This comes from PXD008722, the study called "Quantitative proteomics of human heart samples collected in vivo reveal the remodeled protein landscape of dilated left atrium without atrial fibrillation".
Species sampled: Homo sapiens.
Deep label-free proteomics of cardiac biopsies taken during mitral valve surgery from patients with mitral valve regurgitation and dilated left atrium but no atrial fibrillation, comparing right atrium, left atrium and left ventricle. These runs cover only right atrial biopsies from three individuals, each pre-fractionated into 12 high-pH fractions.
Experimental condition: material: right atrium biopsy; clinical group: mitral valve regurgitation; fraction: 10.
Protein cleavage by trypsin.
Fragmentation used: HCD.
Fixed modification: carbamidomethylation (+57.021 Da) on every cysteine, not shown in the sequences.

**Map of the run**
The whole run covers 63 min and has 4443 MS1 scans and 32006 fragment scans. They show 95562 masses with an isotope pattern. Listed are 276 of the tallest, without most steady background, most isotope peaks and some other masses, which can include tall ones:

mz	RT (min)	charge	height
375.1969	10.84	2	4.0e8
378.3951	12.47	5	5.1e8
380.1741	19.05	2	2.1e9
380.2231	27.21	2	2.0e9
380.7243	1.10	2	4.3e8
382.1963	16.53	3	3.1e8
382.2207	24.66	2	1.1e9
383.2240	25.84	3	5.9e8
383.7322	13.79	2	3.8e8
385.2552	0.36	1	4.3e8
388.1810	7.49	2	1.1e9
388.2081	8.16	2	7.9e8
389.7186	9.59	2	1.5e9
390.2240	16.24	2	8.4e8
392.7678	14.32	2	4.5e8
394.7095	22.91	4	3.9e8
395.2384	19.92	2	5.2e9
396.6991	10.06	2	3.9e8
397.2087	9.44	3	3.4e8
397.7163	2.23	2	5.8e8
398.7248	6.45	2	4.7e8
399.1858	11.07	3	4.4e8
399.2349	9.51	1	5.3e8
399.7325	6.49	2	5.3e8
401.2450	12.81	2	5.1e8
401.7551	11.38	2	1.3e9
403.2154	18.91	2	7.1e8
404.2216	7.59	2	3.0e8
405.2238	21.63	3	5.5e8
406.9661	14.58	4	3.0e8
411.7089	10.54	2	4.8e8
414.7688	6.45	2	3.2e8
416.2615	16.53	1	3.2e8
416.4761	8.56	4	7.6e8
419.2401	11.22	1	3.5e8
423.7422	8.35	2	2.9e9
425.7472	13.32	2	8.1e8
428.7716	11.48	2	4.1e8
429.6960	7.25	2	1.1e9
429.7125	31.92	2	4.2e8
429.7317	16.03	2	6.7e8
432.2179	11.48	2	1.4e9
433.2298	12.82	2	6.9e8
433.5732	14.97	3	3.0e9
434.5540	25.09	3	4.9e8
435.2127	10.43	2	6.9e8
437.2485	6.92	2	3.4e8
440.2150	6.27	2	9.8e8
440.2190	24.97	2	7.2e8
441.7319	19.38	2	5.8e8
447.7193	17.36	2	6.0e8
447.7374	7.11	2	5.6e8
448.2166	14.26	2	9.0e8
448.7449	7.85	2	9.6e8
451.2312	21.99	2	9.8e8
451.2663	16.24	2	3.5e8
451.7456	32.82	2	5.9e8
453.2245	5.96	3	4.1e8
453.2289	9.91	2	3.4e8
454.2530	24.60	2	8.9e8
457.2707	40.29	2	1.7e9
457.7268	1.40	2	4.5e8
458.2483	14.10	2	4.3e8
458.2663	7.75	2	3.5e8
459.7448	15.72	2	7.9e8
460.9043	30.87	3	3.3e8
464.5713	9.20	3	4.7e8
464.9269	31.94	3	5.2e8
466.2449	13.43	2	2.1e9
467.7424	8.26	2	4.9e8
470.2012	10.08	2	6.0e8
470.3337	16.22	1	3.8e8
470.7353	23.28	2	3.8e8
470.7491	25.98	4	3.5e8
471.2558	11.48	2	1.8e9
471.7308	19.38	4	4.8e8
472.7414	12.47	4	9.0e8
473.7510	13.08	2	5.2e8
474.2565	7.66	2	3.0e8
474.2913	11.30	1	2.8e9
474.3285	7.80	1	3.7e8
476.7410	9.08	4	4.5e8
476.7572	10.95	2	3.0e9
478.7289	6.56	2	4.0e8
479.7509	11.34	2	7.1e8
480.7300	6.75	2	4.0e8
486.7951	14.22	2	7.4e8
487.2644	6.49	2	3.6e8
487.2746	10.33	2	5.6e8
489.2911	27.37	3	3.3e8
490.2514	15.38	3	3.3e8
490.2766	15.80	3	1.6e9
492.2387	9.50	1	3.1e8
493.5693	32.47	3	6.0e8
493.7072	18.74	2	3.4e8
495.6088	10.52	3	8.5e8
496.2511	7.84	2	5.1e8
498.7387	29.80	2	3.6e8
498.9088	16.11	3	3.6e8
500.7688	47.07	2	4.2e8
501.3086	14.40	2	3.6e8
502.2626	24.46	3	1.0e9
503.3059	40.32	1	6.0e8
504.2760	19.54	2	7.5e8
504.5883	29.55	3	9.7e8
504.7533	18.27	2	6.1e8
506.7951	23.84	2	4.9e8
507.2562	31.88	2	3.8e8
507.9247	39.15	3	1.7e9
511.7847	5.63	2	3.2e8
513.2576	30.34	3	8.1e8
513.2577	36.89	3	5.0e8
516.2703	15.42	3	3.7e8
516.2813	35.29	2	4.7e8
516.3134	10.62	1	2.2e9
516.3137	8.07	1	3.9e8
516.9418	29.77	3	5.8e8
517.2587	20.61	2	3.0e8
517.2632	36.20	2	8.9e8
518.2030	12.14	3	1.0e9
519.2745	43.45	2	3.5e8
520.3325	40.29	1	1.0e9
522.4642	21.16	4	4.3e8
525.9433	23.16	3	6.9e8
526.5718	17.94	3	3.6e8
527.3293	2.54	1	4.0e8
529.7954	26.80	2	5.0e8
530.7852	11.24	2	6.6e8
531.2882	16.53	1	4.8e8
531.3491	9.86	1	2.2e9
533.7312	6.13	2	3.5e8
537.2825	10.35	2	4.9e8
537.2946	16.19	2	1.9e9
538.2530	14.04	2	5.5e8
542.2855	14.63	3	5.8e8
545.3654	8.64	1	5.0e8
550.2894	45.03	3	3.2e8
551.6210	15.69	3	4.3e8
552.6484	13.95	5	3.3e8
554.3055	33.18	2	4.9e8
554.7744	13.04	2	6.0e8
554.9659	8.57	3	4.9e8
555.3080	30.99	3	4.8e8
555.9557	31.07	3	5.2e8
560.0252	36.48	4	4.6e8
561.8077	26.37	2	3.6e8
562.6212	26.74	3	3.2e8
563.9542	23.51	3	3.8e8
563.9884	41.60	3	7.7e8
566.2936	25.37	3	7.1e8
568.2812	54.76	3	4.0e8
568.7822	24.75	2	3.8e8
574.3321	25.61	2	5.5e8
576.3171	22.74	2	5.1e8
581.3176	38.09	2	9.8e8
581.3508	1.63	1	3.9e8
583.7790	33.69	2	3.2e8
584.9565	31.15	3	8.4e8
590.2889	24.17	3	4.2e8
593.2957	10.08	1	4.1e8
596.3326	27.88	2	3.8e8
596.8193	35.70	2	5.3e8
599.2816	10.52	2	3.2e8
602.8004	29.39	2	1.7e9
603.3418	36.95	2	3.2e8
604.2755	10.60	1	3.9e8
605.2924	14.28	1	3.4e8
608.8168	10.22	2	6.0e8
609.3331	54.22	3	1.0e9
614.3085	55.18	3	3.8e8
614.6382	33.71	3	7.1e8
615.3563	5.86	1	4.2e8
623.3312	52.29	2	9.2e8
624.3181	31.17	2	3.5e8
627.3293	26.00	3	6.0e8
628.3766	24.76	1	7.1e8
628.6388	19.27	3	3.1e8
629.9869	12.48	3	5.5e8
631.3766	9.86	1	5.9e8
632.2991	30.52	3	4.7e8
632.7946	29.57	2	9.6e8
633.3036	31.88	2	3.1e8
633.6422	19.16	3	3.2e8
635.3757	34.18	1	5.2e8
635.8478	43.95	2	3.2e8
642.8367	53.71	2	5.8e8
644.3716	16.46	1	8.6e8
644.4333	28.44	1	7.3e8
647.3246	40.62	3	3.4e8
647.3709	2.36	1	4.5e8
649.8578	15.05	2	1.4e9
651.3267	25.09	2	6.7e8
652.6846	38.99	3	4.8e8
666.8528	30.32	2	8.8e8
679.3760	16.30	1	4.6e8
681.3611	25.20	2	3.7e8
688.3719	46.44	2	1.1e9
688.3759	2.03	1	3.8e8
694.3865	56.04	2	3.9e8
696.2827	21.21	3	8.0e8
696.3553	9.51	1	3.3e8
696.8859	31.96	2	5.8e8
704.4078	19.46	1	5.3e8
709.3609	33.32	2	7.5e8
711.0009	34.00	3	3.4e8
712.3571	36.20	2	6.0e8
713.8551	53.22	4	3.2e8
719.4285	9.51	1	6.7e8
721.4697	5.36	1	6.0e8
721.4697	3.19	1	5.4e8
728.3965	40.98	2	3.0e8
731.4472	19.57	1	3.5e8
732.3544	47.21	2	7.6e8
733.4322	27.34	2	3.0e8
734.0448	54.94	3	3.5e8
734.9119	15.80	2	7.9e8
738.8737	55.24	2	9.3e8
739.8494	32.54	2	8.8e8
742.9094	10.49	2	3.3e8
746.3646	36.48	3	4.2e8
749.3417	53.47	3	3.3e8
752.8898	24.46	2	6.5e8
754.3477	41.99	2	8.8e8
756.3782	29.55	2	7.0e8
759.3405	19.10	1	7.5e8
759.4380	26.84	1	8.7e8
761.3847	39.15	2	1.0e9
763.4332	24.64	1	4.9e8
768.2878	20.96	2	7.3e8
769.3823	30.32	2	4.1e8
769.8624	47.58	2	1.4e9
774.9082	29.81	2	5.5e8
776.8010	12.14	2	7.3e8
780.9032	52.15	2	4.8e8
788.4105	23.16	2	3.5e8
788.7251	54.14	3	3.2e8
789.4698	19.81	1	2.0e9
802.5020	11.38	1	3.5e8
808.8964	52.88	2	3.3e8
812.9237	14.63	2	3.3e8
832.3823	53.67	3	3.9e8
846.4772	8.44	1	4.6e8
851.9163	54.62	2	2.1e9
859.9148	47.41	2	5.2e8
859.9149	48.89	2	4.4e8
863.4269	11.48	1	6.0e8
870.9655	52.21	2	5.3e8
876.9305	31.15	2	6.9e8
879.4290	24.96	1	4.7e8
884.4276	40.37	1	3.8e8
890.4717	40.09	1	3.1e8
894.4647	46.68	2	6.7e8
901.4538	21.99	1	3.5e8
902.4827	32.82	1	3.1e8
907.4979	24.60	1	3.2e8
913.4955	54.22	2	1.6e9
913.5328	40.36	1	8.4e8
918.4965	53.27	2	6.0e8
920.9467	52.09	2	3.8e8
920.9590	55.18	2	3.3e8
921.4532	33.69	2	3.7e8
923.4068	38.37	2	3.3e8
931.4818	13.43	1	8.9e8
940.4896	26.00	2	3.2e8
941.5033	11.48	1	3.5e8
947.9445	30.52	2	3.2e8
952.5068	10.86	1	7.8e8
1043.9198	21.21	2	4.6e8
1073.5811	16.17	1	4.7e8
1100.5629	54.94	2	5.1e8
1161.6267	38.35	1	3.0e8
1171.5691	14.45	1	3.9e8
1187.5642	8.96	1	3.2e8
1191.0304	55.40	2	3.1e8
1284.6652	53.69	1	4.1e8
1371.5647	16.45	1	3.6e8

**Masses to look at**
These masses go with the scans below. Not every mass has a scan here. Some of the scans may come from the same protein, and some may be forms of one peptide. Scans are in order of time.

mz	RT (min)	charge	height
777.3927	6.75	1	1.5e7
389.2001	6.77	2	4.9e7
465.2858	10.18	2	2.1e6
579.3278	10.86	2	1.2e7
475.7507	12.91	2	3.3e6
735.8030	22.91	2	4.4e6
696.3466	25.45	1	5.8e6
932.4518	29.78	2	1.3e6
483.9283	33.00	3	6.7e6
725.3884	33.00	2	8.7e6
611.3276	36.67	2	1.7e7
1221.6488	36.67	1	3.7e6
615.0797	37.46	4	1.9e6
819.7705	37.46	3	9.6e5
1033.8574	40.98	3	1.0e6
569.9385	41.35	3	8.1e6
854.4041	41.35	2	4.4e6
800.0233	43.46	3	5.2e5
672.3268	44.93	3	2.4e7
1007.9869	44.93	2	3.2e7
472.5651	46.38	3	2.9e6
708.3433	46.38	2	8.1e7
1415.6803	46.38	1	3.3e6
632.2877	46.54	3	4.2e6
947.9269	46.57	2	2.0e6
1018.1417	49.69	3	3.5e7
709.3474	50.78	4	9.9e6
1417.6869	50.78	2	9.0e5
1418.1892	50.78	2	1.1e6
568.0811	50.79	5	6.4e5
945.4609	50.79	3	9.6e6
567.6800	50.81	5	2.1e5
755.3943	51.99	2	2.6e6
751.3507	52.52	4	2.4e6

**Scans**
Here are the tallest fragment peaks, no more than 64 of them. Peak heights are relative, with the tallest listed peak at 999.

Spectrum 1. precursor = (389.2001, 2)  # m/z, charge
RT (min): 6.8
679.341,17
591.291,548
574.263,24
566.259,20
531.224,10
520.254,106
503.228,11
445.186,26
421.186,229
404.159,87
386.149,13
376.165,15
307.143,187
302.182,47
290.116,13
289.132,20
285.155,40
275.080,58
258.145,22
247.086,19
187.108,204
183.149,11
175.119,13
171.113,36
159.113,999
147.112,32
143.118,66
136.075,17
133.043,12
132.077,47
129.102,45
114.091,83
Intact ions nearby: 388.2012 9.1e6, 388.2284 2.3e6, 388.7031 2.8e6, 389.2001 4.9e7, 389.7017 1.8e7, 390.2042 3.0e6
Rank 1: SVAVNCK
Conf.: confident, 99%
Protein: Titin (TTN, Q8WZ42)
Peak annotations: a2 (159.113) | y5 (591.291) | y3 (421.186) | b2 (187.108) | y2 (307.143) | y4 (520.254) | y3-NH3 (404.159) | internal-VA-CO (143.118) | internal-NC (275.080) | y1-H2O (129.102) | internal-AVN (285.155) | internal-VA (171.113) | y1 (147.112) | internal-AVNC (445.186) | y5-NH3 (574.263) | b3 (258.145) | y2-H2O (289.132) | internal-NC-CO (247.086) | y2-NH3 (290.116) | immonium C(cam) (133.043) | y4-NH3 (503.228)

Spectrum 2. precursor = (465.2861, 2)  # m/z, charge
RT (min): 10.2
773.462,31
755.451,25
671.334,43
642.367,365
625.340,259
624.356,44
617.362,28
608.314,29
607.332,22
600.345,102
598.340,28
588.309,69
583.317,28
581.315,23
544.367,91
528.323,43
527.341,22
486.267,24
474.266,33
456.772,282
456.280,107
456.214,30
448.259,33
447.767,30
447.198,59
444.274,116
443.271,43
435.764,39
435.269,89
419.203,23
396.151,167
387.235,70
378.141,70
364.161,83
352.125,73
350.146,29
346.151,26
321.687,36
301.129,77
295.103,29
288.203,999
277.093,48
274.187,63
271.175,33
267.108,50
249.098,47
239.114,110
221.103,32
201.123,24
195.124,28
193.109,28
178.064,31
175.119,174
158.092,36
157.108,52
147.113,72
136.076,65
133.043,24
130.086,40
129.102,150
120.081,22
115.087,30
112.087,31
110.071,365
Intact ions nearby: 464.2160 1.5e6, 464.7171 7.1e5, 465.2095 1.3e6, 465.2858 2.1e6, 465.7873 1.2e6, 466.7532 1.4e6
Rank 1: RRITDLR
Conf.: confident, 98%
Protein: Titin (TTN, Q8WZ42)
Peak annotations: y2 (288.203) | b5 (642.367) | p-NH3 2+ (456.772) | b5-NH3 (625.340) | y1 (175.119) | p-H2O 2+ (456.280) | y6 2+ (387.235) | y1-H2O (157.108) | b5-H2O (624.356) | y1-NH3 (158.092) | b5 2+ (321.687) | y2-NH3 (271.175) | y6 (773.462) | immonium R-NH3 (112.087) | y5 (617.362) | b6 (755.451) | y4-H2O (486.267) | b4 (527.341)

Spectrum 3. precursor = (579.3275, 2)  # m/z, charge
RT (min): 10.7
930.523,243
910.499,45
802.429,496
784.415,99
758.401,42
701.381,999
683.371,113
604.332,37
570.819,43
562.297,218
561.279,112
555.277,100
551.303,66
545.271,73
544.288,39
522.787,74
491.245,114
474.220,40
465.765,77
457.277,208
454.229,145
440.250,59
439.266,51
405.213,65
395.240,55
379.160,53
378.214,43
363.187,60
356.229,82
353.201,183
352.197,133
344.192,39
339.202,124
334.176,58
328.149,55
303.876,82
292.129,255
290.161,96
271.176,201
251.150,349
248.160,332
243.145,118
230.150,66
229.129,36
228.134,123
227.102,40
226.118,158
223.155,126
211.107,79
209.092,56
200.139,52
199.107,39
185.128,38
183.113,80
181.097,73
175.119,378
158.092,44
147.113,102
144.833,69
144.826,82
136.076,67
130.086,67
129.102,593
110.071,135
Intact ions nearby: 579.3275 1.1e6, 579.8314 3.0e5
Rank 1: LNKTPIQDTK
Conf.: confident, 99%
Protein: Titin (TTN, Q8WZ42)
Peak annotations: y6 (701.381) | y1-H2O (129.102) | y7 (802.429) | y2 (248.160) | y8 (930.523) | b4 (457.277) | internal-PIQD (454.229) | b3-NH3 (339.202) | b2 (228.134) | internal-NK (243.145) | y4 (491.245) | y6-H2O (683.371) | y1 (147.113) | internal-PIQDT (555.277) | y7-H2O (784.415) | b3 (356.229) | b2-NH3 (211.107) | y8 2+ (465.765) | y9 2+ (522.787) | internal-TP-H2O (181.097) | y1-NH3 (130.086) | y2-H2O (230.150) | y3 (363.187) | b4-NH3 (440.250) | a2 (200.139) | b4-H2O (439.266) | b8 (910.499) | p-NH3 2+ (570.819) | y4-NH3 (474.220) | internal-NKT (344.192) | internal-TP (199.107) | y5 (604.332)

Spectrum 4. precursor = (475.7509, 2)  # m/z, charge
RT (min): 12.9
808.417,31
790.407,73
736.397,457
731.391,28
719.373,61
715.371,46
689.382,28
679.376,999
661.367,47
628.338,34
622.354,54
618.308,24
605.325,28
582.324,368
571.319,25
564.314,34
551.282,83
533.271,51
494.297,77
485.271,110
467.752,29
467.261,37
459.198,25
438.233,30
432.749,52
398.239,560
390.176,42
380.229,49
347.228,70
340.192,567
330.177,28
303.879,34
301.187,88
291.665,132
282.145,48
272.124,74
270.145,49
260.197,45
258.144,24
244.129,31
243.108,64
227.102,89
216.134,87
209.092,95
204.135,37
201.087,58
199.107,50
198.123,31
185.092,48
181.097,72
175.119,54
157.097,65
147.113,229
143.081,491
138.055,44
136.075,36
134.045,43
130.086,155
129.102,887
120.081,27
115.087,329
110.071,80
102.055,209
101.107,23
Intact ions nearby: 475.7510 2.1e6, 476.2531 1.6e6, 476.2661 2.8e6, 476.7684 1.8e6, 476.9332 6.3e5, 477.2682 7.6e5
Rank 1: AAEPPSPPGK
Conf.: confident, 99%
Protein: Titin (TTN, Q8WZ42)
Peak annotations: y7 (679.376) | y1-H2O (129.102) | y7 2+ (340.192) | y4 (398.239) | b2 (143.081) | y6 (582.324) | a2 (115.087) | y1 (147.113) | immonium E (102.055) | y1-NH3 (130.086) | y6 2+ (291.665) | y5 (485.271) | internal-EP-H2O (209.092) | internal-EP (227.102) | y3 (301.187) | b3 (272.124) | y8-H2O (790.407) | internal-PS-CO (157.097) | internal-AE (201.087) | internal-PPSPPG (533.271) | internal-EP-CO (199.107) | y4-H2O (380.229) | internal-PPS (282.145) | internal-PS (185.092) | y7-H2O (661.367) | y5-H2O (467.261) | y2 (204.135) | y6-H2O (564.314) | y8 (808.417) | a3 (244.129) | immonium K (101.107)
Probably co-isolated: SKNQFSLK [z=2] - b2 (216.134) | y2 (260.197) | b3 (330.177) | y3 (347.228) | y4 (494.297) | y5 (622.354) | y6 (736.397)

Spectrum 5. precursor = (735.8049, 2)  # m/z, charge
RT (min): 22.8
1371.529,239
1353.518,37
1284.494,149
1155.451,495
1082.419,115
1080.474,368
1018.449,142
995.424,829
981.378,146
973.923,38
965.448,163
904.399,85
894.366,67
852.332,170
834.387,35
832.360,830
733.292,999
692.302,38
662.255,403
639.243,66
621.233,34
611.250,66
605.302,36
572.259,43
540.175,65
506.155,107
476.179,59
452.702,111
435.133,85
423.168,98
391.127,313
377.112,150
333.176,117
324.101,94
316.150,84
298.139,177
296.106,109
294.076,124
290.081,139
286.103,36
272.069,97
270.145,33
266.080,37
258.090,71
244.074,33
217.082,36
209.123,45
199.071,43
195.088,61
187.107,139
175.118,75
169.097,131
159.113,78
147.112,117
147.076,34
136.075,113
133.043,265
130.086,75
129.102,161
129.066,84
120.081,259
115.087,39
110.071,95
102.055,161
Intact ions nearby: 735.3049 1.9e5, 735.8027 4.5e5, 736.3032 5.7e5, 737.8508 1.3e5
Rank 1: VSECYVARDPCD
Conf.: confident, 99%
Protein: Titin (TTN, Q8WZ42)
Peak annotations: y6 (733.292) | y7 (832.360) | y8 (995.424) | y9 (1155.451) | y5 (662.255) | b9 (1080.474) | y3 (391.127) | immonium C(cam) (133.043) | y11 (1371.529) | b3-H2O (298.139) | b8 (965.448) | immonium E (102.055) | internal-SEC (377.112) | y10 (1284.494) | b2 (187.107) | internal-EC (290.081) | b2-H2O (169.097) | y2 (294.076) | immonium Y (136.075) | internal-CY-CO (296.106) | y4 (506.155) | internal-CYV (423.168) | internal-EC-H2O (272.069) | internal-CY (324.101) | b3 (316.150) | a2 (159.113) | internal-PC (258.090) | b5 (639.243) | a5 (611.250) | internal-SECY (540.175) | b4 (476.179) | internal-SE-H2O (199.071) | y11-H2O (1353.518) | internal-SE (217.082) | b5-H2O (621.233)

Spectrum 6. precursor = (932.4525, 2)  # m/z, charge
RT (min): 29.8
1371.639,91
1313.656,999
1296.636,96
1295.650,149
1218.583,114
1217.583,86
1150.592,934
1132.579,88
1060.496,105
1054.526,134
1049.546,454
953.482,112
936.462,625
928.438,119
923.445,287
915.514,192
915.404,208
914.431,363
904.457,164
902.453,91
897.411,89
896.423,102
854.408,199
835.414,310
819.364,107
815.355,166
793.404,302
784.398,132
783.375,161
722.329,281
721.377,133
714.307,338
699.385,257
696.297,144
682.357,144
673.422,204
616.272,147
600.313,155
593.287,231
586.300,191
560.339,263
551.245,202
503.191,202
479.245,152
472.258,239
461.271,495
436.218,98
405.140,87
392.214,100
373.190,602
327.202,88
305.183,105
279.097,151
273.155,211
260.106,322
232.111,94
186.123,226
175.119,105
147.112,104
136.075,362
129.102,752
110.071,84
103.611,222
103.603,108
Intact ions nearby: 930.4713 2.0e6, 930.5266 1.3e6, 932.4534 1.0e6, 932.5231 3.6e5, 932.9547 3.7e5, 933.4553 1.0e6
Rank 1: YDSGKYTLTLENSSGTK
Conf.: confident, 99%
Protein: Titin (TTN, Q8WZ42)
Peak annotations: y12 (1313.656) | y11 (1150.592) | y1-H2O (129.102) | y9 (936.462) | y10 (1049.546) | immonium Y (136.075) | b6 (714.307) | y8 (835.414) | y15 2+ (793.404) | p-H2O 2+ (923.445) | y7 (722.329) | y6 (593.287) | internal-GK (186.123) | internal-SGK (273.155) | b5 (551.245) | b7 (815.355) | y5 (479.245) | b2 (279.097) | y12-H2O (1295.650) | b6-H2O (696.297) | y13 2+ (721.377) | y15-H2O 2+ (784.398) | b8 (928.438) | y3 (305.183) | y1 (147.112) | y4 (392.214) | internal-SGKY (436.218) | y12-NH3 (1296.636) | y11-H2O (1132.579) | b4-H2O (405.140)

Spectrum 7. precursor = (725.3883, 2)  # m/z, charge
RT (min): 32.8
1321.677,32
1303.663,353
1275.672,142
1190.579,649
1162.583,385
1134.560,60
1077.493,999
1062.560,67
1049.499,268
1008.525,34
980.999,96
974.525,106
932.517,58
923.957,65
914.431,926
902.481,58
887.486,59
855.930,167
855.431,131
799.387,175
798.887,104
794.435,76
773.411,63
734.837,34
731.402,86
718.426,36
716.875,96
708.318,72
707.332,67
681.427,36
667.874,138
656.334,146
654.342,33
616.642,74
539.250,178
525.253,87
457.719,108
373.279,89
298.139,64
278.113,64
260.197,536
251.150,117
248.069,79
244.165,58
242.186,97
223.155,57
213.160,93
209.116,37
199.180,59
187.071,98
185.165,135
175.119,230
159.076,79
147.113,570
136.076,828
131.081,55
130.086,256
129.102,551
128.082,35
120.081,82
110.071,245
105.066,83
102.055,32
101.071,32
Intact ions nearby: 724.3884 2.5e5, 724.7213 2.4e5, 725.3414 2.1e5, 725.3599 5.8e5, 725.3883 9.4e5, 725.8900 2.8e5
Rank 1: DAVRVDSGNYILK
Conf.: confident, 99%
Protein: Titin (TTN, Q8WZ42)
Peak annotations: b10 (1077.493) | b9 (914.431) | immonium Y (136.076) | b11 (1190.579) | y1 (147.113) | y1-H2O (129.102) | y2 (260.197) | a11 (1162.583) | b12 (1303.663) | a10 (1049.499) | y1-NH3 (130.086) | b10 2+ (539.250) | b6 (656.334) | a12 (1275.672) | y12 2+ (667.874) | b9 2+ (457.719) | b2 (187.071) | y2-H2O (242.186) | p-NH3 2+ (716.875) | y3 (373.279) | a2 (159.076) | y7 (794.435) | internal-NY (278.113) | y9 (1008.525)

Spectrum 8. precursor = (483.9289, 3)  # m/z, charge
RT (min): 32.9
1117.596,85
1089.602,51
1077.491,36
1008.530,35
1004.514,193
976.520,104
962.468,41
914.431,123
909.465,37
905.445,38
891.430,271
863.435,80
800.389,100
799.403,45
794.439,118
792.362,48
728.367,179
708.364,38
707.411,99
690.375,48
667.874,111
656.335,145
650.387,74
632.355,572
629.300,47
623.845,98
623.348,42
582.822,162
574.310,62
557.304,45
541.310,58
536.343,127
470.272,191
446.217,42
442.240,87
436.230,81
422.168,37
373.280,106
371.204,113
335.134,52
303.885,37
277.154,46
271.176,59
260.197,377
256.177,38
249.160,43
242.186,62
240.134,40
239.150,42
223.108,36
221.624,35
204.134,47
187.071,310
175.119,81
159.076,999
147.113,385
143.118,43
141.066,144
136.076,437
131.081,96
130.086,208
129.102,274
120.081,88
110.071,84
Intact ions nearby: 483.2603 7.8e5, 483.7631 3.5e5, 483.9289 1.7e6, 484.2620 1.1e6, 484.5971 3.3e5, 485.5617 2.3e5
The same neutral mass as scan 7, at another charge and at about the same time. The peaks in common include that scan's b9, b10, y1, y2, y3, y7, y9 and y12 2+.
Rank 1: DAVRVDSGNYILK
Conf.: confident, 99%
Protein: Titin (TTN, Q8WZ42)
Peak annotations: a2 (159.076) | y11 2+ (632.355) | immonium Y (136.076) | y1 (147.113) | y2 (260.197) | b2 (187.071) | y1-H2O (129.102) | y1-NH3 (130.086) | internal-VRVD (470.272) | y10 2+ (582.822) | b6 (656.335) | y4 (536.343) | b9 (914.431) | y7 (794.439) | internal-RVD (371.204) | y12 2+ (667.874) | y3 (373.280) | b8 (800.389) | y6 (707.411) | y11-NH3 2+ (623.845) | b4 (442.240) | y5 (650.387) | y2-H2O (242.186) | y10-NH3 2+ (574.310) | b5 (541.310) | internal-GNY (335.134) | y6-NH3 (690.375) | internal-YI (277.154) | internal-YI-CO (249.160) | y11-H2O 2+ (623.348) | internal-VR (256.177) | internal-SGNY (422.168) | y8 (909.465) | b10 (1077.491) | b4 2+ (221.624) | y9 (1008.530)

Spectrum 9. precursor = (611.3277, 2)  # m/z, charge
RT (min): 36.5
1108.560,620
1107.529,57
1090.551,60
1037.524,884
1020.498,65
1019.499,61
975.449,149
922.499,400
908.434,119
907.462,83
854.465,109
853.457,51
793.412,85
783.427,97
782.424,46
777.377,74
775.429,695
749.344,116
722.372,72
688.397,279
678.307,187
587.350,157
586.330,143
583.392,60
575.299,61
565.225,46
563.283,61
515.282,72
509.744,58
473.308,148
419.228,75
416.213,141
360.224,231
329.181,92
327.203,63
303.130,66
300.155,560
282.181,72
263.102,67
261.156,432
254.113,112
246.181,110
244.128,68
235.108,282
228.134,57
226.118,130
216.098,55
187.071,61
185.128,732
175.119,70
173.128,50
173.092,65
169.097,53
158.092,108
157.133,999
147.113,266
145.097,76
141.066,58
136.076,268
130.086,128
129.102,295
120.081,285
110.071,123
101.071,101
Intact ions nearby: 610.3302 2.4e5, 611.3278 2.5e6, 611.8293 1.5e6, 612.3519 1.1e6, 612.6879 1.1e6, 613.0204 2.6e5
Rank 1: IADFSTNLVNK
Conf.: confident, 99%
Protein: Titin (TTN, Q8WZ42)
Peak annotations: a2 (157.133) | y9 (1037.524) | b2 (185.128) | y7 (775.429) | y10 (1108.560) | b3 (300.155) | y2 (261.156) | y8 (922.499) | y1-H2O (129.102) | immonium F (120.081) | internal-FS (235.108) | y6 (688.397) | y1 (147.113) | y3 (360.224) | y5 (587.350) | y4 (473.308) | internal-STNL (416.213) | y1-NH3 (130.086) | b7 (749.344) | internal-TNL (329.181) | y2-NH3 (244.128) | internal-DF (263.102) | internal-STN (303.130) | y9-NH3 (1020.498) | internal-NLV (327.203) | internal-AD (187.071) | y10-H2O (1090.551) | internal-NL (228.134) | internal-TN (216.098)

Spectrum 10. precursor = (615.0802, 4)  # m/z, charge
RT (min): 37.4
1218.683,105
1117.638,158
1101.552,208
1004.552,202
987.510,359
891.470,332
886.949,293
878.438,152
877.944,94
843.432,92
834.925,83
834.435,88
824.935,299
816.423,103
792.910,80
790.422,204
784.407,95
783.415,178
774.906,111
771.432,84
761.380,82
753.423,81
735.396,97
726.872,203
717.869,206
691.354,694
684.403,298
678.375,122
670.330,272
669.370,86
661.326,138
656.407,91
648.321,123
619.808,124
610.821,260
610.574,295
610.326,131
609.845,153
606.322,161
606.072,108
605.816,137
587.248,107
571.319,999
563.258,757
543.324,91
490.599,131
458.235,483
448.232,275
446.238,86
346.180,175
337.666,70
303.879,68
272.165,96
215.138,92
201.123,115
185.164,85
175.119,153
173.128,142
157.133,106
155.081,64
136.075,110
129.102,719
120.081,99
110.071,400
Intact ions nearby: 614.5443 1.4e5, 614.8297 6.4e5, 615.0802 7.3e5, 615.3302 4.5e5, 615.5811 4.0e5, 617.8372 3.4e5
Rank 1: ARTEIISTDNHTLLTVKDCIR as its M+1 isotope
Conf.: confident, 99%
Protein: Titin (TTN, Q8WZ42)
Peak annotations: b5 (571.319) | y4 (563.258) | y5 (691.354) | b4 (458.235) | immonium H (110.071) | b9 (987.510) | y7 (891.470) | b15-H2O 2+ (824.935) | b6 (684.403) | p-NH3 4+ (610.574) | y15 2+ (886.949) | y3 (448.232) | b12 2+ (670.330) | p-NH3 4+ iso1 (610.821) | b10 (1101.552) | b13-H2O 2+ (717.869) | y6 (790.422) | b13 2+ (726.872) | y8 (1004.552) | b14 2+ (783.415) | y5 2+ (346.180) | y9 (1117.638) | y1 (175.119) | y10 2+ (609.845) | y15-NH3 2+ (878.438) | internal-IS-CO (173.128) | b12-H2O 2+ (661.326) | y12 3+ (490.599) | p-H2O 4+ (610.326) | b11 2+ (619.808) | y11 2+ (678.375) | internal-IS (201.123) | b14-NH3 2+ (774.906) | y10 (1218.683) | y12 2+ (735.396) | y15-H2O 2+ (877.944) | y14 2+ (843.432) | internal-TL (215.138) | a6 (656.407) | a5 (543.324) | y14-H2O 2+ (834.435) | y7 2+ (446.238) | y11-H2O 2+ (669.370) | b7 (771.432) | y14-NH3 2+ (834.925) | b7-H2O (753.423) | y13 2+ (792.910) | y5-NH3 2+ (337.666)

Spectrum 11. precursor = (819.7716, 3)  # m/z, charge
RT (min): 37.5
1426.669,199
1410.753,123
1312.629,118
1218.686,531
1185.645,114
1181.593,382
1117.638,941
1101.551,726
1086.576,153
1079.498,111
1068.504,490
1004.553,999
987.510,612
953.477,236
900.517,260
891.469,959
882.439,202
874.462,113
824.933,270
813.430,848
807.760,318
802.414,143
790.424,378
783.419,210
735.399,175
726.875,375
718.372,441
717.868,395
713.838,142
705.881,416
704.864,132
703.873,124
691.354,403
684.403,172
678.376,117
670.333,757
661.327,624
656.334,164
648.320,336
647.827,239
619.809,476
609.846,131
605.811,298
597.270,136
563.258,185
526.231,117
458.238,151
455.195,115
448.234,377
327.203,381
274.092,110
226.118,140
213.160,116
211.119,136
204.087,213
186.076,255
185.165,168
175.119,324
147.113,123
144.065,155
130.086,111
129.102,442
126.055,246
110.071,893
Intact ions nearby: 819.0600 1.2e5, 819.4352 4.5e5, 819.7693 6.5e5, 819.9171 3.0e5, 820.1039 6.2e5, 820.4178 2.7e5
Rank 1: ARTEIISTDNHTLLTVKDCIR as its M+1 isotope
Conf.: confident, 99%
Protein: Titin (TTN, Q8WZ42)
Peak annotations: y8 (1004.553) | y7 (891.469) | y9 (1117.638) | immonium H (110.071) | p-H2O 3+ (813.430) | b12 2+ (670.333) | b10 (1101.551) | b12-H2O 2+ (661.327) | b9 (987.510) | y10 (1218.686) | b11 2+ (619.809) | b13-H2O 2+ iso1 (718.372) | y5 (691.354) | b13-H2O 2+ (717.868) | y6 (790.424) | y3 (448.234) | b13 2+ (726.875) | y1 (175.119) | b15-H2O 2+ (824.933) | b14 2+ (783.419) | y4 (563.258) | y12 2+ (735.399) | b6 (684.403) | b4 (458.238) | b2-NH3 (211.119) | y10 2+ (609.846) | y11 2+ (678.376)

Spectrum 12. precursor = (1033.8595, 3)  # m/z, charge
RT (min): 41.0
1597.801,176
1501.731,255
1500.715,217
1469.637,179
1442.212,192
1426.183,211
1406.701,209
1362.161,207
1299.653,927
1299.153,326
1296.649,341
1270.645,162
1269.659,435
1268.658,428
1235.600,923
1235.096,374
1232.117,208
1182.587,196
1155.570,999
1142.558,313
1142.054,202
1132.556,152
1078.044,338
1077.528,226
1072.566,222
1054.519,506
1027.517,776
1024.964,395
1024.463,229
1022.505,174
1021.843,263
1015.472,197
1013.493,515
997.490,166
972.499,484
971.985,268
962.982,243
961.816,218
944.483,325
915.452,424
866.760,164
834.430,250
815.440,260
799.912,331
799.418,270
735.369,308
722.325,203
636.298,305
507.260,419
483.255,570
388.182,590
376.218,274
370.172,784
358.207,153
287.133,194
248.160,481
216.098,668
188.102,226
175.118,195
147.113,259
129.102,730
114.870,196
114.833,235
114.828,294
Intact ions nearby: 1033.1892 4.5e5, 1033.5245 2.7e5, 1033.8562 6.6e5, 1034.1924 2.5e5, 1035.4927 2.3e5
Rank 1: NTATIKWEKPESDGGSKITGYVVEMQTK as its M+2 isotope
Conf.: confident, 99%
Protein: Titin (TTN, Q8WZ42)
Peak annotations: y10 (1155.570) | y23 2+ iso1 (1299.653) | y22 2+ iso1 (1235.600) | b4-H2O (370.172) | p-NH3 3+ (1027.517) | y1-H2O (129.102) | b2 (216.098) | b4 (388.182) | b5-H2O (483.255) | y19 2+ (1013.493) | y9 (1054.519) | y2 (248.160) | y11 iso1 (1269.659) | y11 (1268.658) | b17 2+ (915.452) | y4 (507.260) | y22 2+ (1235.096) | y15 2+ iso1 (799.912) | y23 2+ (1299.153) | b8 (944.483) | y21 2+ iso1 (1142.558) | y6 (735.369) | y5 (636.298) | y3 (376.218) | y15 2+ (799.418) | b18 2+ (971.985) | b7 (815.440) | y1 (147.113) | b13 iso1 (1501.731) | y7 (834.430) | b18-H2O 2+ (962.982) | a2 (188.102) | y20 2+ (1077.528) | b9 (1072.566) | b13 (1500.715) | y21 2+ (1142.054) | b3 (287.133) | y15 (1597.801) | b19 2+ (1022.505) | y8 (997.490) | y3-H2O (358.207) | b21 2+ (1132.556)

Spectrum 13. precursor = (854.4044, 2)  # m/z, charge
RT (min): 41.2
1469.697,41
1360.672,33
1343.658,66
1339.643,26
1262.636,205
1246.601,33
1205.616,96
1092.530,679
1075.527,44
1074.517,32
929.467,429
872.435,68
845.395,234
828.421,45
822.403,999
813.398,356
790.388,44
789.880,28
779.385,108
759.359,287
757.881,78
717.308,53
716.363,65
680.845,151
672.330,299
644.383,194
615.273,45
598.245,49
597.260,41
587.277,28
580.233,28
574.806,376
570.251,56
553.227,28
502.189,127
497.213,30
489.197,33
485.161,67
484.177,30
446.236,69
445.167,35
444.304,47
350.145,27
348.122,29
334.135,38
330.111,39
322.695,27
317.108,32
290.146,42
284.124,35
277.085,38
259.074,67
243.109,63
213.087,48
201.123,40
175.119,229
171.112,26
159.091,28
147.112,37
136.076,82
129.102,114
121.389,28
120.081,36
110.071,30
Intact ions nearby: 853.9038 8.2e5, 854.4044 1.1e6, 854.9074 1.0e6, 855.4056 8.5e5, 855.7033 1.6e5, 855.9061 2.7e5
Rank 1: EM[+15.9949]APDFELDAELRR
Conf.: confident, 99%
Protein: Titin (TTN, Q8WZ42)
Peak annotations: p-CH4SO 2+ (822.403) | y9 2+ (574.806) | y11-NH3 2+ (672.330) | p-H2O 2+ (845.395) | y1 (175.119) | y5 (644.383) | y11 2+ (680.845) | y13-CH4SO 2+ (757.881) | b2-H2O (259.074) | y11-NH3 (1343.658) | y12 2+ (716.363) | internal-PDFELD (717.308) | b2-CH4SO (213.087) | y3 (444.304) | y13 2+ iso1 (790.388) | b13-CH4SO (1469.697) | b3-H2O (330.111) | b2 (277.085) | immonium F (120.081) | b3-CH4SO (284.124) | y11 (1360.672) | internal-PDFE (489.197) | y10-NH3 (1246.601) | b3 (348.122) | y13 2+ (789.880)

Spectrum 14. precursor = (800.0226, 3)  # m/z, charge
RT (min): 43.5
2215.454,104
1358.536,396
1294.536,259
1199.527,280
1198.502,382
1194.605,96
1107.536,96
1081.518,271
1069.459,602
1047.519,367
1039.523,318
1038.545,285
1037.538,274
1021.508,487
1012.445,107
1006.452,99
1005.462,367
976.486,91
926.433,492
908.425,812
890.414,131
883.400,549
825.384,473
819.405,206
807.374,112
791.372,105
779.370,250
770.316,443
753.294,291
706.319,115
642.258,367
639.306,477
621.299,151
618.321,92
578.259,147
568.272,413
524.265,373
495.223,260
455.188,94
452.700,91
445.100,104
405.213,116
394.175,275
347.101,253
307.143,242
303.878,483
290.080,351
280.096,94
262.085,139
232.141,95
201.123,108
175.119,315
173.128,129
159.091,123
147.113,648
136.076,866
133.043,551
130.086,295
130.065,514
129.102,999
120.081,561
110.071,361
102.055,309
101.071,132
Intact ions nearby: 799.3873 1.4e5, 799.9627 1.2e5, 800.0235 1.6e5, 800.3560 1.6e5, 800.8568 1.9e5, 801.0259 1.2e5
Rank 1: ETSHLAWTICEGELQM[+15.9949]TSCK as its M+1 isotope
Conf.: confident, 99%
Protein: Titin (TTN, Q8WZ42)
Peak annotations: y1-H2O (129.102) | b8-H2O (908.425) | y1 (147.113) | y9 (1069.459) | immonium C(cam) (133.043) | y7 (883.400) | b8 (926.433) | b9-H2O (1021.508) | b6 (639.306) | b7 (825.384) | y6 (770.316) | b5 (568.272) | y11 (1358.536) | y10 (1198.502) | y5 (642.258) | y9-CH4SO (1005.462) | immonium H (110.071) | internal-CE (290.080) | b9 (1039.523) | a1 (102.055) | y1-NH3 (130.086) | y6-NH3 (753.294) | y3 (394.175) | y4 (495.223) | y11-CH4SO (1294.536) | internal-CEG (347.101) | y2 (307.143) | y7-CH4SO (819.405) | b6-H2O (621.299) | y5-CH4SO (578.259) | internal-CE-CO (262.085) | immonium Q (101.071) | immonium W (159.091) | y6-CH4SO (706.319) | b7-H2O (807.374) | y8 (1012.445) | b4 (455.188)

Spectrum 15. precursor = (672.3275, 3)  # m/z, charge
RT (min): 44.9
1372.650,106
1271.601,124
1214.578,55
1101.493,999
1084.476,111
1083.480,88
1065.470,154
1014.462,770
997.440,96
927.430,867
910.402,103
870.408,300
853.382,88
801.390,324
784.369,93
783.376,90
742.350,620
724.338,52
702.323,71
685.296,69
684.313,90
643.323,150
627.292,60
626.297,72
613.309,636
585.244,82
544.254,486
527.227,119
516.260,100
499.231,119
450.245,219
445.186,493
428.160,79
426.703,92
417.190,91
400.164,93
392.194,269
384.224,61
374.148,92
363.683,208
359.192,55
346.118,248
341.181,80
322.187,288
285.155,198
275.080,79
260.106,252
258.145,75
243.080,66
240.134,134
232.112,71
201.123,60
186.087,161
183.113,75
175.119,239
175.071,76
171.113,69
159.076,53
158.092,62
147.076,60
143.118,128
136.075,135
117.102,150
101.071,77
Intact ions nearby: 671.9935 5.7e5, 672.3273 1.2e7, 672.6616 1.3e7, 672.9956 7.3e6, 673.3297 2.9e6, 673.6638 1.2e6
Rank 1: VCNAVVTGLSSGQEYQFR
Conf.: confident, 99%
Protein: Titin (TTN, Q8WZ42)
Peak annotations: y9 (1101.493) | y7 (927.430) | y8 (1014.462) | y4 (613.309) | y5 (742.350) | b4 (445.186) | b5 (544.254) | b8 (801.390) | y6 (870.408) | y2 (322.187) | b2 (260.106) | internal-CNA (346.118) | y1 (175.119) | y3 (450.245) | internal-NAV (285.155) | internal-NA (186.087) | b6 (643.323) | immonium Y (136.075) | internal-VTG-H2O (240.134) | internal-AV-CO (143.118) | y11 (1271.601) | b5-NH3 (527.227) | y9-NH3 (1084.476) | y12 (1372.650) | y7-NH3 (910.402) | a5 (516.260) | y8-NH3 (997.440) | b8-NH3 (784.369) | y6-H2O 2+ (426.703) | b3 (374.148) | a4 (417.190) | b8-H2O (783.376) | y6-NH3 (853.382) | y9-H2O (1083.480) | internal-CN (275.080) | b4-NH3 (428.160) | immonium Q (101.071) | internal-SS (175.071) | internal-VTG (258.145) | internal-VT-H2O (183.113) | b6-NH3 (626.297) | a2 (232.112) | internal-AV (171.113) | y1-NH3 (158.092) | internal-NAVV (384.224) | y11-H2O 2+ (627.292) | internal-VT (201.123) | internal-SS-CO (147.076) | internal-TGLS (359.192) | y10 (1214.578) | internal-TG (159.076) | y5-H2O (724.338)

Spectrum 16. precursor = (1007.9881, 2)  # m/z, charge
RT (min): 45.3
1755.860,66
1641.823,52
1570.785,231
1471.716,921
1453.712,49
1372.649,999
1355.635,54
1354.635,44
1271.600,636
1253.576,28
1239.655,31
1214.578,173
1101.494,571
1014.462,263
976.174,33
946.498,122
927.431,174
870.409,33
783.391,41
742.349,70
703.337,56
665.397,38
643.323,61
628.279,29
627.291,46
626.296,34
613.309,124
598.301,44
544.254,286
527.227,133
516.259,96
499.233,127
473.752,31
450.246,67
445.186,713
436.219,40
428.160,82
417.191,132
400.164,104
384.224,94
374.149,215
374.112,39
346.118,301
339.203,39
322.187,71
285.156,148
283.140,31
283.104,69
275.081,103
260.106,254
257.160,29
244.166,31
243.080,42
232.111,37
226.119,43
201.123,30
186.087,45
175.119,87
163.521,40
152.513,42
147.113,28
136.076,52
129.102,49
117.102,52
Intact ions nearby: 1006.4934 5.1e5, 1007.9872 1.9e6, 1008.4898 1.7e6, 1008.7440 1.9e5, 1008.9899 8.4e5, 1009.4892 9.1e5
Same neutral mass as scan 15, at another charge and at about the same time. Recurring here: that scan's y5, y6, y7, y8, y9, y10, y11 and y12.
Rank 1: VCNAVVTGLSSGQEYQFR
Conf.: confident, 99%
Protein: Titin (TTN, Q8WZ42)
Peak annotations: y12 (1372.649) | y13 (1471.716) | b4 (445.186) | y11 (1271.600) | y9 (1101.494) | internal-CNA (346.118) | b5 (544.254) | y8 (1014.462) | b2 (260.106) | y14 (1570.785) | b3 (374.149) | y7 (927.431) | y10 (1214.578) | internal-NAV (285.156) | b5-NH3 (527.227) | a4 (417.191) | y4 (613.309) | internal-CN (275.081) | a5 (516.259) | internal-NAVV (384.224) | y1 (175.119) | b4-NH3 (428.160) | y2 (322.187) | y5 (742.349) | y3 (450.246) | y16 (1755.860) | b6 (643.323) | y12-H2O iso1 (1355.635) | immonium Y (136.076) | y15 (1641.823) | y13-H2O (1453.712) | internal-NA (186.087) | y12-H2O (1354.635) | a2 (232.111) | b6-NH3 (626.296) | y6 (870.409) | internal-VT (201.123)

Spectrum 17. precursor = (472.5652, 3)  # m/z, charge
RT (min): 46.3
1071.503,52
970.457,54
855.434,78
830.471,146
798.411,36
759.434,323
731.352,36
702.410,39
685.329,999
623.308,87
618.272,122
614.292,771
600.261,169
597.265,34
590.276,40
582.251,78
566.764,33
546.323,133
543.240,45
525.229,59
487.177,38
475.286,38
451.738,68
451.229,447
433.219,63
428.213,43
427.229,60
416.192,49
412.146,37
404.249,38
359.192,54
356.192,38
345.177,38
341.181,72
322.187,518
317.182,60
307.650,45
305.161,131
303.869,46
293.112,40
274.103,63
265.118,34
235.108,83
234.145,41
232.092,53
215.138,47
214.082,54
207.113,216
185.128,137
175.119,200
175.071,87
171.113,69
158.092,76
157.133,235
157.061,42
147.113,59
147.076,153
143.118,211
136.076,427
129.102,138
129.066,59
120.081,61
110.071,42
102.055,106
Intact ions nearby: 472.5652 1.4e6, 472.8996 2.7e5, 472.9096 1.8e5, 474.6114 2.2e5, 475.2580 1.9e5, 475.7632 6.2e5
Rank 1: SSGLTDGIAYEFR
Conf.: confident, 99%
Protein: Titin (TTN, Q8WZ42)
Peak annotations: y5 (685.329) | y4 (614.292) | y2 (322.187) | y3 (451.229) | immonium Y (136.076) | internal-IA-CO (157.133) | internal-AY-CO (207.113) | internal-GL-CO (143.118) | y1 (175.119) | b7-H2O (600.261) | a2 (147.076) | internal-IA (185.128) | y2-NH3 (305.161) | b7 (618.272) | immonium E (102.055) | b2 (175.071) | internal-AY (235.108) | y7 (855.434) | y1-NH3 (158.092) | internal-GL (171.113) | y3-H2O (433.219) | internal-TDG (274.103) | immonium F (120.081) | a4 (317.182) | internal-SGLT (359.192) | y8 (970.457) | b3-H2O (214.082) | b3 (232.092) | y9 (1071.503) | internal-LT (215.138) | y4 2+ (307.650) | b6-H2O (543.240) | b5-H2O (428.213) | b2-H2O (157.061) | internal-YE (293.112) | a7 (590.276) | b4 (345.177) | b8 (731.352) | y6 (798.411) | internal-YE-CO (265.118) | y4-NH3 (597.265)

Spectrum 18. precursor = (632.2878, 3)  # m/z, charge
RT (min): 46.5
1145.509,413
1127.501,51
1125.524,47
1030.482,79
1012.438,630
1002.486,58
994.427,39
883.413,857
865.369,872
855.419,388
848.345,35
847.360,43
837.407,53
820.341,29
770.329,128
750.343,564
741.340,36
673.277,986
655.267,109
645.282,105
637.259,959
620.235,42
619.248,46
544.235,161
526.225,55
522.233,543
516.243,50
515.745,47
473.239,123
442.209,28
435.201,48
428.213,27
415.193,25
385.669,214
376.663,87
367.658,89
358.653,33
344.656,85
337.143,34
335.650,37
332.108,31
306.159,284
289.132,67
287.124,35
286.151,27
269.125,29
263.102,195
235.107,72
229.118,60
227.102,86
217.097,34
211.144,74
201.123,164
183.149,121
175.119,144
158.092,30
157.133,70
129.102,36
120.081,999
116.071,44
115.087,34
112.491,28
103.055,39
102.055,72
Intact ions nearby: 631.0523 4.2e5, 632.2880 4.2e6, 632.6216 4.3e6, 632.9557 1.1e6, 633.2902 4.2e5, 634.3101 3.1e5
Rank 1: EREEEPLFDIDSEMR
Conf.: confident, 99%
Protein: Titin (TTN, Q8WZ42)
Peak annotations: immonium F (120.081) | b5 (673.277) | y5 (637.259) | y7 (865.369) | b7 (883.413) | y8 (1012.438) | y6 (750.343) | y4 (522.233) | b9 (1145.509) | a7 (855.419) | y2 (306.159) | b6 2+ (385.669) | internal-FD (263.102) | internal-DI-CO (201.123) | b4 (544.235) | y1 (175.119) | b6 (770.329) | internal-PLFD (473.239) | internal-PL-CO (183.149) | b5-H2O (655.267) | a5 (645.282) | b6-H2O 2+ (376.663) | internal-EP (227.102) | b8 (1030.482) | internal-PL (211.144) | internal-FD-CO (235.107) | a1 (102.055) | y2-NH3 (289.132) | internal-DI (229.118) | a8 (1002.486) | b4-H2O (526.225) | b9-H2O (1127.501) | a4 (516.243) | y3 (435.201) | y9 (1125.524) | b8 2+ (515.745) | y5-H2O (619.248) | y7-H2O (847.360) | y5-NH3 (620.235) | y8-H2O (994.427) | y7-NH3 (848.345) | b5 2+ (337.143) | internal-DSE (332.108) | y1-NH3 (158.092) | b2-NH3 (269.125) | b7 2+ (442.209) | b2 (286.151) | b3 (415.193)

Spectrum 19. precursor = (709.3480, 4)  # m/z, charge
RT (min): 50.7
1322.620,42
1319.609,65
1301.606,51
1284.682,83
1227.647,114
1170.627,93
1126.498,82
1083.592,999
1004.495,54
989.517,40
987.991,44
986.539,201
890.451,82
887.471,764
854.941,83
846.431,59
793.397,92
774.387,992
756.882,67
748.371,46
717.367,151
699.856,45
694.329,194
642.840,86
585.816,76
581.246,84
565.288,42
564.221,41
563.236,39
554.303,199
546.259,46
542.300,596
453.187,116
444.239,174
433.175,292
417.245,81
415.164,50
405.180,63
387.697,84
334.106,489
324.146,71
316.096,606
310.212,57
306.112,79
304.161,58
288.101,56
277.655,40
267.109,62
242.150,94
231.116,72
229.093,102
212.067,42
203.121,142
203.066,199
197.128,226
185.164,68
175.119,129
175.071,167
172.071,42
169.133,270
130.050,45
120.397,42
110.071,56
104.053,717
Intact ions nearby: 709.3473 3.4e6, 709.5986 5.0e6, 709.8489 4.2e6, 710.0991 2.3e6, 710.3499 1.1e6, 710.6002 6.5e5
Rank 1: DSMVIQWHEPVNNGGSPVIGYHLER
Conf.: confident, 99%
Protein: Titin (TTN, Q8WZ42)
Peak annotations: y9 (1083.592) | y6 (774.387) | y7 (887.471) | immonium M (104.053) | b3-H2O (316.096) | y9 2+ (542.300) | b3 (334.106) | b4 (433.175) | internal-PV-CO (169.133) | internal-PV (197.128) | y8 (986.539) | b2 (203.066) | y4 (554.303) | y7 2+ (444.239) | a2 (175.071) | y5 (717.367) | internal-MV-CO (203.121) | y1 (175.119) | internal-WHE (453.187) | y11 (1227.647) | internal-NN (229.093) | internal-IQ (242.150) | y10 (1170.627) | y12 2+ (642.840) | y6 2+ (387.697) | internal-QWHE (581.246) | y16 2+ (854.941) | b9 (1126.498) | y3 (417.245) | a3 (306.112) | y10 2+ (585.816) | internal-MV (231.116) | internal-WH (324.146) | y14 2+ (756.882) | a4 (405.180) | internal-HE (267.109) | y16-NH3 2+ (846.431) | y2 (304.161) | internal-PVI (310.212) | immonium H (110.071) | b4-H2O (415.164) | y14-NH3 2+ (748.371) | b5 (546.259) | y13 2+ (699.856) | y18 2+ (987.991) | internal-IQWH (565.288) | internal-NG (172.071) | b11 (1322.620) | y4 2+ (277.655)

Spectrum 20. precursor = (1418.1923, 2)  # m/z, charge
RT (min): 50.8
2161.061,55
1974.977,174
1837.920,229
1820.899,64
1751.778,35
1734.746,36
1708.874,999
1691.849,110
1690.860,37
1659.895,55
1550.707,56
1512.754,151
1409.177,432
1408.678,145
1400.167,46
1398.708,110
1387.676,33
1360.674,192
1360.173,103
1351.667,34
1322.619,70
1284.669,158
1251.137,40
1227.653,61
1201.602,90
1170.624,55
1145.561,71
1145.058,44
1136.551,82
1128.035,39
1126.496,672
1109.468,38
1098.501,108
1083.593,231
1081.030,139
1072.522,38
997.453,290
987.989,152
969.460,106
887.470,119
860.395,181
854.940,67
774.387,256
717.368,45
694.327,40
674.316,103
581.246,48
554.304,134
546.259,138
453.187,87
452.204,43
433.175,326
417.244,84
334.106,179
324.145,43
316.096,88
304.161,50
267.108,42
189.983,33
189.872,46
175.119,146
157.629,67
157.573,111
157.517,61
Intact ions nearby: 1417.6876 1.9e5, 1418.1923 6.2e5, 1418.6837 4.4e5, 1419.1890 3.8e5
Rank 1: DSMVIQWHEPVNNGGSPVIGYHLER as its M+1 isotope
Conf.: confident, 99%
Protein: Titin (TTN, Q8WZ42)
Peak annotations: y16 (1708.874) | b9 (1126.496) | p-NH3 2+ (1409.177) | b4 (433.175) | b8 (997.453) | y6 (774.387) | y9 (1083.593) | y17 (1837.920) | y24 2+ iso1 (1360.674) | b7 (860.395) | b3 (334.106) | y18 (1974.977) | y12 (1284.669) | y18 2+ (987.989) | y14 (1512.754) | y1 (175.119) | p-H2O 2+ (1408.678) | y19 2+ (1081.030) | b5 (546.259) | y4 (554.304) | y7 (887.470) | y13 (1398.708) | y16-NH3 (1691.849) | a9 (1098.501) | a8 (969.460) | b6 (674.316) | y24 2+ (1360.173) | y21 2+ (1201.602) | b3-H2O (316.096) | internal-WHE (453.187) | y3 (417.244) | y20-NH3 2+ (1136.551) | y20 2+ iso1 (1145.561) | b11 (1322.619) | y16 2+ (854.940) | y17-NH3 (1820.899) | y11 (1227.653) | b13 (1550.707) | y10 (1170.624) | y19 (2161.061) | y2 (304.161) | internal-QWHE (581.246) | y5 (717.368) | y20 2+ (1145.058) | internal-QWH (452.204) | internal-WH (324.145) | internal-HE (267.108) | y22 2+ (1251.137) | b9-NH3 (1109.468) | y19-NH3 2+ (1072.522) | y16-H2O (1690.860) | b16-NH3 (1734.746) | b16 (1751.778) | y24-NH3 2+ (1351.667)

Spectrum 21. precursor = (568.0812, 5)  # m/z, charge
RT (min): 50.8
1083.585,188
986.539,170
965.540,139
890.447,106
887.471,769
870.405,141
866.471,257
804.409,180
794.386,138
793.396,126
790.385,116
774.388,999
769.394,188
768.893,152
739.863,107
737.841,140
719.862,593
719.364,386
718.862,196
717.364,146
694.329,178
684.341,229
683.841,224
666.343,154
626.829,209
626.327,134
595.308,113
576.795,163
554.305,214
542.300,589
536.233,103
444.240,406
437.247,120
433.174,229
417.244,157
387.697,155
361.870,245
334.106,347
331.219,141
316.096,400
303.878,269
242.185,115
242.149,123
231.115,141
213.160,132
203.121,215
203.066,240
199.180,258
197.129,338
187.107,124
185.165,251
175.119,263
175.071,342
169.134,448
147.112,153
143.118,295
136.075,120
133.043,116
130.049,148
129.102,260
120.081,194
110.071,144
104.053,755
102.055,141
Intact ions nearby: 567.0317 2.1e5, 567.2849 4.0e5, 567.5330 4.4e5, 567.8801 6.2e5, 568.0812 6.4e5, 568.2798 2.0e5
Rank 1: DSMVIQWHEPVNNGGSPVIGYHLER as its M+2 isotope
Conf.: probable, 90%
Protein: Titin (TTN, Q8WZ42)
Peak annotations: y6 (774.388) | y7 (887.471) | immonium M (104.053) | y9 2+ (542.300) | internal-PV-CO (169.134) | y7 2+ (444.240) | b3-H2O (316.096) | b3 (334.106) | a2 (175.071) | internal-PV (197.129) | y1 (175.119) | internal-VI-CO (185.165) | y9 3+ (361.870) | b2 (203.066) | b4 (433.174) | internal-MV-CO (203.121) | y4 (554.305) | y9 (1083.585) | y8 (986.539) | y3 (417.244) | y6 2+ (387.697) | y5 (717.364) | immonium H (110.071) | immonium E (102.055) | internal-MV (231.115) | internal-VI (213.160) | internal-IQ (242.149) | immonium Y (136.075)

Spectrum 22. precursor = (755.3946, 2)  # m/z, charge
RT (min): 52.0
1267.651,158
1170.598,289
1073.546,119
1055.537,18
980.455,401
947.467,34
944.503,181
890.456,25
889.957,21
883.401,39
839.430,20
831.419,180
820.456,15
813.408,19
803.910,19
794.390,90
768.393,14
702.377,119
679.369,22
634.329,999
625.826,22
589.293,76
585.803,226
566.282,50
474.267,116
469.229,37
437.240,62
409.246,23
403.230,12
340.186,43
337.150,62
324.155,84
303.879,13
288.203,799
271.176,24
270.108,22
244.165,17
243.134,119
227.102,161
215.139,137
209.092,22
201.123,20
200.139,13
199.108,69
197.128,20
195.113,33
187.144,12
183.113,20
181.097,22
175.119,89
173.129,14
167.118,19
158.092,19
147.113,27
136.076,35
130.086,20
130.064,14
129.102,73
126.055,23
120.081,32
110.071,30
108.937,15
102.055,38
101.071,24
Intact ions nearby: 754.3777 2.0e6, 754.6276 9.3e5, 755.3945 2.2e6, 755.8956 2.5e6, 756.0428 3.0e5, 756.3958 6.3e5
Rank 1: IEPPEIELDADLR
Conf.: confident, 99%
Protein: Titin (TTN, Q8WZ42)
Peak annotations: y11 2+ (634.329) | y2 (288.203) | y10 (1170.598) | y10 2+ (585.803) | y8 (944.503) | y7 (831.419) | internal-EP (227.102) | y11 (1267.651) | a2 (215.139) | y6 (702.377) | b2 (243.134) | y9 (1073.546) | y4 (474.267) | y1 (175.119) | internal-EPP (324.155) | y5 (589.293) | internal-EP-CO (199.108) | b4 (437.240) | b5 (566.282) | b3 (340.186) | immonium E (102.055) | internal-PEIE (469.229) | internal-PP (195.113) | y2-NH3 (271.176) | a4 (409.246) | b6 (679.369) | internal-EP-H2O (209.092) | y1-NH3 (158.092) | internal-PP-CO (167.118) | y7-H2O (813.408) | y9-H2O (1055.537) | y3 (403.230)

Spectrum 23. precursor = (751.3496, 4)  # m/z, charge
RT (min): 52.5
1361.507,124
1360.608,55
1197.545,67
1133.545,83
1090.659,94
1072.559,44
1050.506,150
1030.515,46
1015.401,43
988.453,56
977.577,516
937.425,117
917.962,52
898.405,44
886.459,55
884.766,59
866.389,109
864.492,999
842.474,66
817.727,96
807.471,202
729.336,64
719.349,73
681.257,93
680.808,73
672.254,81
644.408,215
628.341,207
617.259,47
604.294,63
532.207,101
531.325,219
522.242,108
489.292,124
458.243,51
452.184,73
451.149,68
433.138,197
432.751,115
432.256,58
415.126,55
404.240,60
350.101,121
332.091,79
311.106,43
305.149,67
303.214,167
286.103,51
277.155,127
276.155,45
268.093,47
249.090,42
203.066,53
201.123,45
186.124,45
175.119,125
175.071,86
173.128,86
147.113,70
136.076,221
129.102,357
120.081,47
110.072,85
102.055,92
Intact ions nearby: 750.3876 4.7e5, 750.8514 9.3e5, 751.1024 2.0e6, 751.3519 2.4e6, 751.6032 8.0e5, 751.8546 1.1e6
Rank 1: DSM[+15.9949]TVCWN[+0.9840]RPDSDGGSEIIGYIVEKR as its M+1 isotope
Conf.: likely, 65%
Lower-ranked matches: DSM[+15.9949]TVCWNRPDSDGGSEIIGYIVEKR as its M+2 isotope (unlikely, 25%)
Either deamidation, or the instrument picked a heavier isotope.
Protein: Titin (TTN, Q8WZ42)
Peak annotations under the best match: y7 (864.492) | y8 (977.577) | immonium Y (136.076) | y4 (531.325) | y5 (644.408) | y6 (807.471) | b4-H2O (433.138) | y2 (303.214) | internal-YI (277.155) | y1 (175.119) | y8 2+ (489.292) | b3 (350.101) | y7 2+ (432.751) | b5-H2O (532.207) | y9 (1090.659) | immonium E (102.055) | internal-TV-CO (173.128) | a2 (175.071) | b3-H2O (332.091) | b4 (451.149) | y6 2+ (404.240) | y23 3+ (884.766) | y3 (432.256) | b2 (203.066) | y17 2+ (917.962) | b3-CH4SO (286.103) | internal-TV (201.123) | internal-M[+15.9949]T (249.090)

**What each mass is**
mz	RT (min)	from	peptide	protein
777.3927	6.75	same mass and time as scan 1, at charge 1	SVAVNCK	TTN
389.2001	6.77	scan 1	SVAVNCK	TTN
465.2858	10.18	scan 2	RRITDLR	TTN
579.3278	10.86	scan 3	LNKTPIQDTK	TTN
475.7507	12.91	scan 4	AAEPPSPPGK	TTN
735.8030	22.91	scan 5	VSECYVARDPCD	TTN
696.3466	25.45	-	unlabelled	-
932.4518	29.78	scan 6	YDSGKYTLTLENSSGTK	TTN
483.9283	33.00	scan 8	DAVRVDSGNYILK	TTN
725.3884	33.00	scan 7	DAVRVDSGNYILK	TTN
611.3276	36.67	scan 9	IADFSTNLVNK	TTN
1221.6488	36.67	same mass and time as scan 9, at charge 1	IADFSTNLVNK	TTN
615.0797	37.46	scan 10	ARTEIISTDNHTLLTVKDCIR as its M+1 isotope	TTN
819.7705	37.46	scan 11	ARTEIISTDNHTLLTVKDCIR as its M+1 isotope	TTN
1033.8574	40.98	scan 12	NTATIKWEKPESDGGSKITGYVVEMQTK as its M+2 isotope	TTN
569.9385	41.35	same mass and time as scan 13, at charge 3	EM[+15.9949]APDFELDAELRR	TTN
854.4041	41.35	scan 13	EM[+15.9949]APDFELDAELRR	TTN
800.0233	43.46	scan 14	ETSHLAWTICEGELQM[+15.9949]TSCK as its M+1 isotope	TTN
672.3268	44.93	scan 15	VCNAVVTGLSSGQEYQFR	TTN
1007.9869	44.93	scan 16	VCNAVVTGLSSGQEYQFR	TTN
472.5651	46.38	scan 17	SSGLTDGIAYEFR	TTN
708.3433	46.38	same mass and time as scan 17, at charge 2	SSGLTDGIAYEFR	TTN
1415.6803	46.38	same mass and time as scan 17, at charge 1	SSGLTDGIAYEFR	TTN
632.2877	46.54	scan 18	EREEEPLFDIDSEMR	TTN
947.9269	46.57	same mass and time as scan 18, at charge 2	EREEEPLFDIDSEMR	TTN
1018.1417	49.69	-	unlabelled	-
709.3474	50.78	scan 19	DSMVIQWHEPVNNGGSPVIGYHLER	TTN
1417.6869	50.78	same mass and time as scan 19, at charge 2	DSMVIQWHEPVNNGGSPVIGYHLER	TTN
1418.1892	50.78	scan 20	DSMVIQWHEPVNNGGSPVIGYHLER as its M+1 isotope	TTN
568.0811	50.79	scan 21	DSMVIQWHEPVNNGGSPVIGYHLER as its M+2 isotope	TTN
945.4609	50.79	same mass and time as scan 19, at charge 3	DSMVIQWHEPVNNGGSPVIGYHLER	TTN
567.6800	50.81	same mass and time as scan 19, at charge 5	DSMVIQWHEPVNNGGSPVIGYHLER	TTN
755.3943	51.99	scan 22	IEPPEIELDADLR	TTN
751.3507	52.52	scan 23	DSM[+15.9949]TVCWN[+0.9840]RPDSDGGSEIIGYIVEKR as its M+1 isotope (uncertain)	TTN

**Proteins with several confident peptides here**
- Scans 1, 2, 3, 4, 5, 6, 7, 8, 9, 10, 11, 12, 13, 14, 15, 16, 17, 18, 19, 20, 21, 22 and 23: 18 peptides of Titin (TTN, Q8WZ42). These scans cover residues 21698-21711, 22247-22259, 22439-22449, 23356-23367, 23532-23544, 23933-23949, 24364-24388, 24760-24785, 24798-24804, 25136-25145, 25194-25211, 25481-25490, 26029-26041, 26237-26264, 26761-26781, 26799-26805, 26851-26870 and 27106-27120 of its 34350 residues.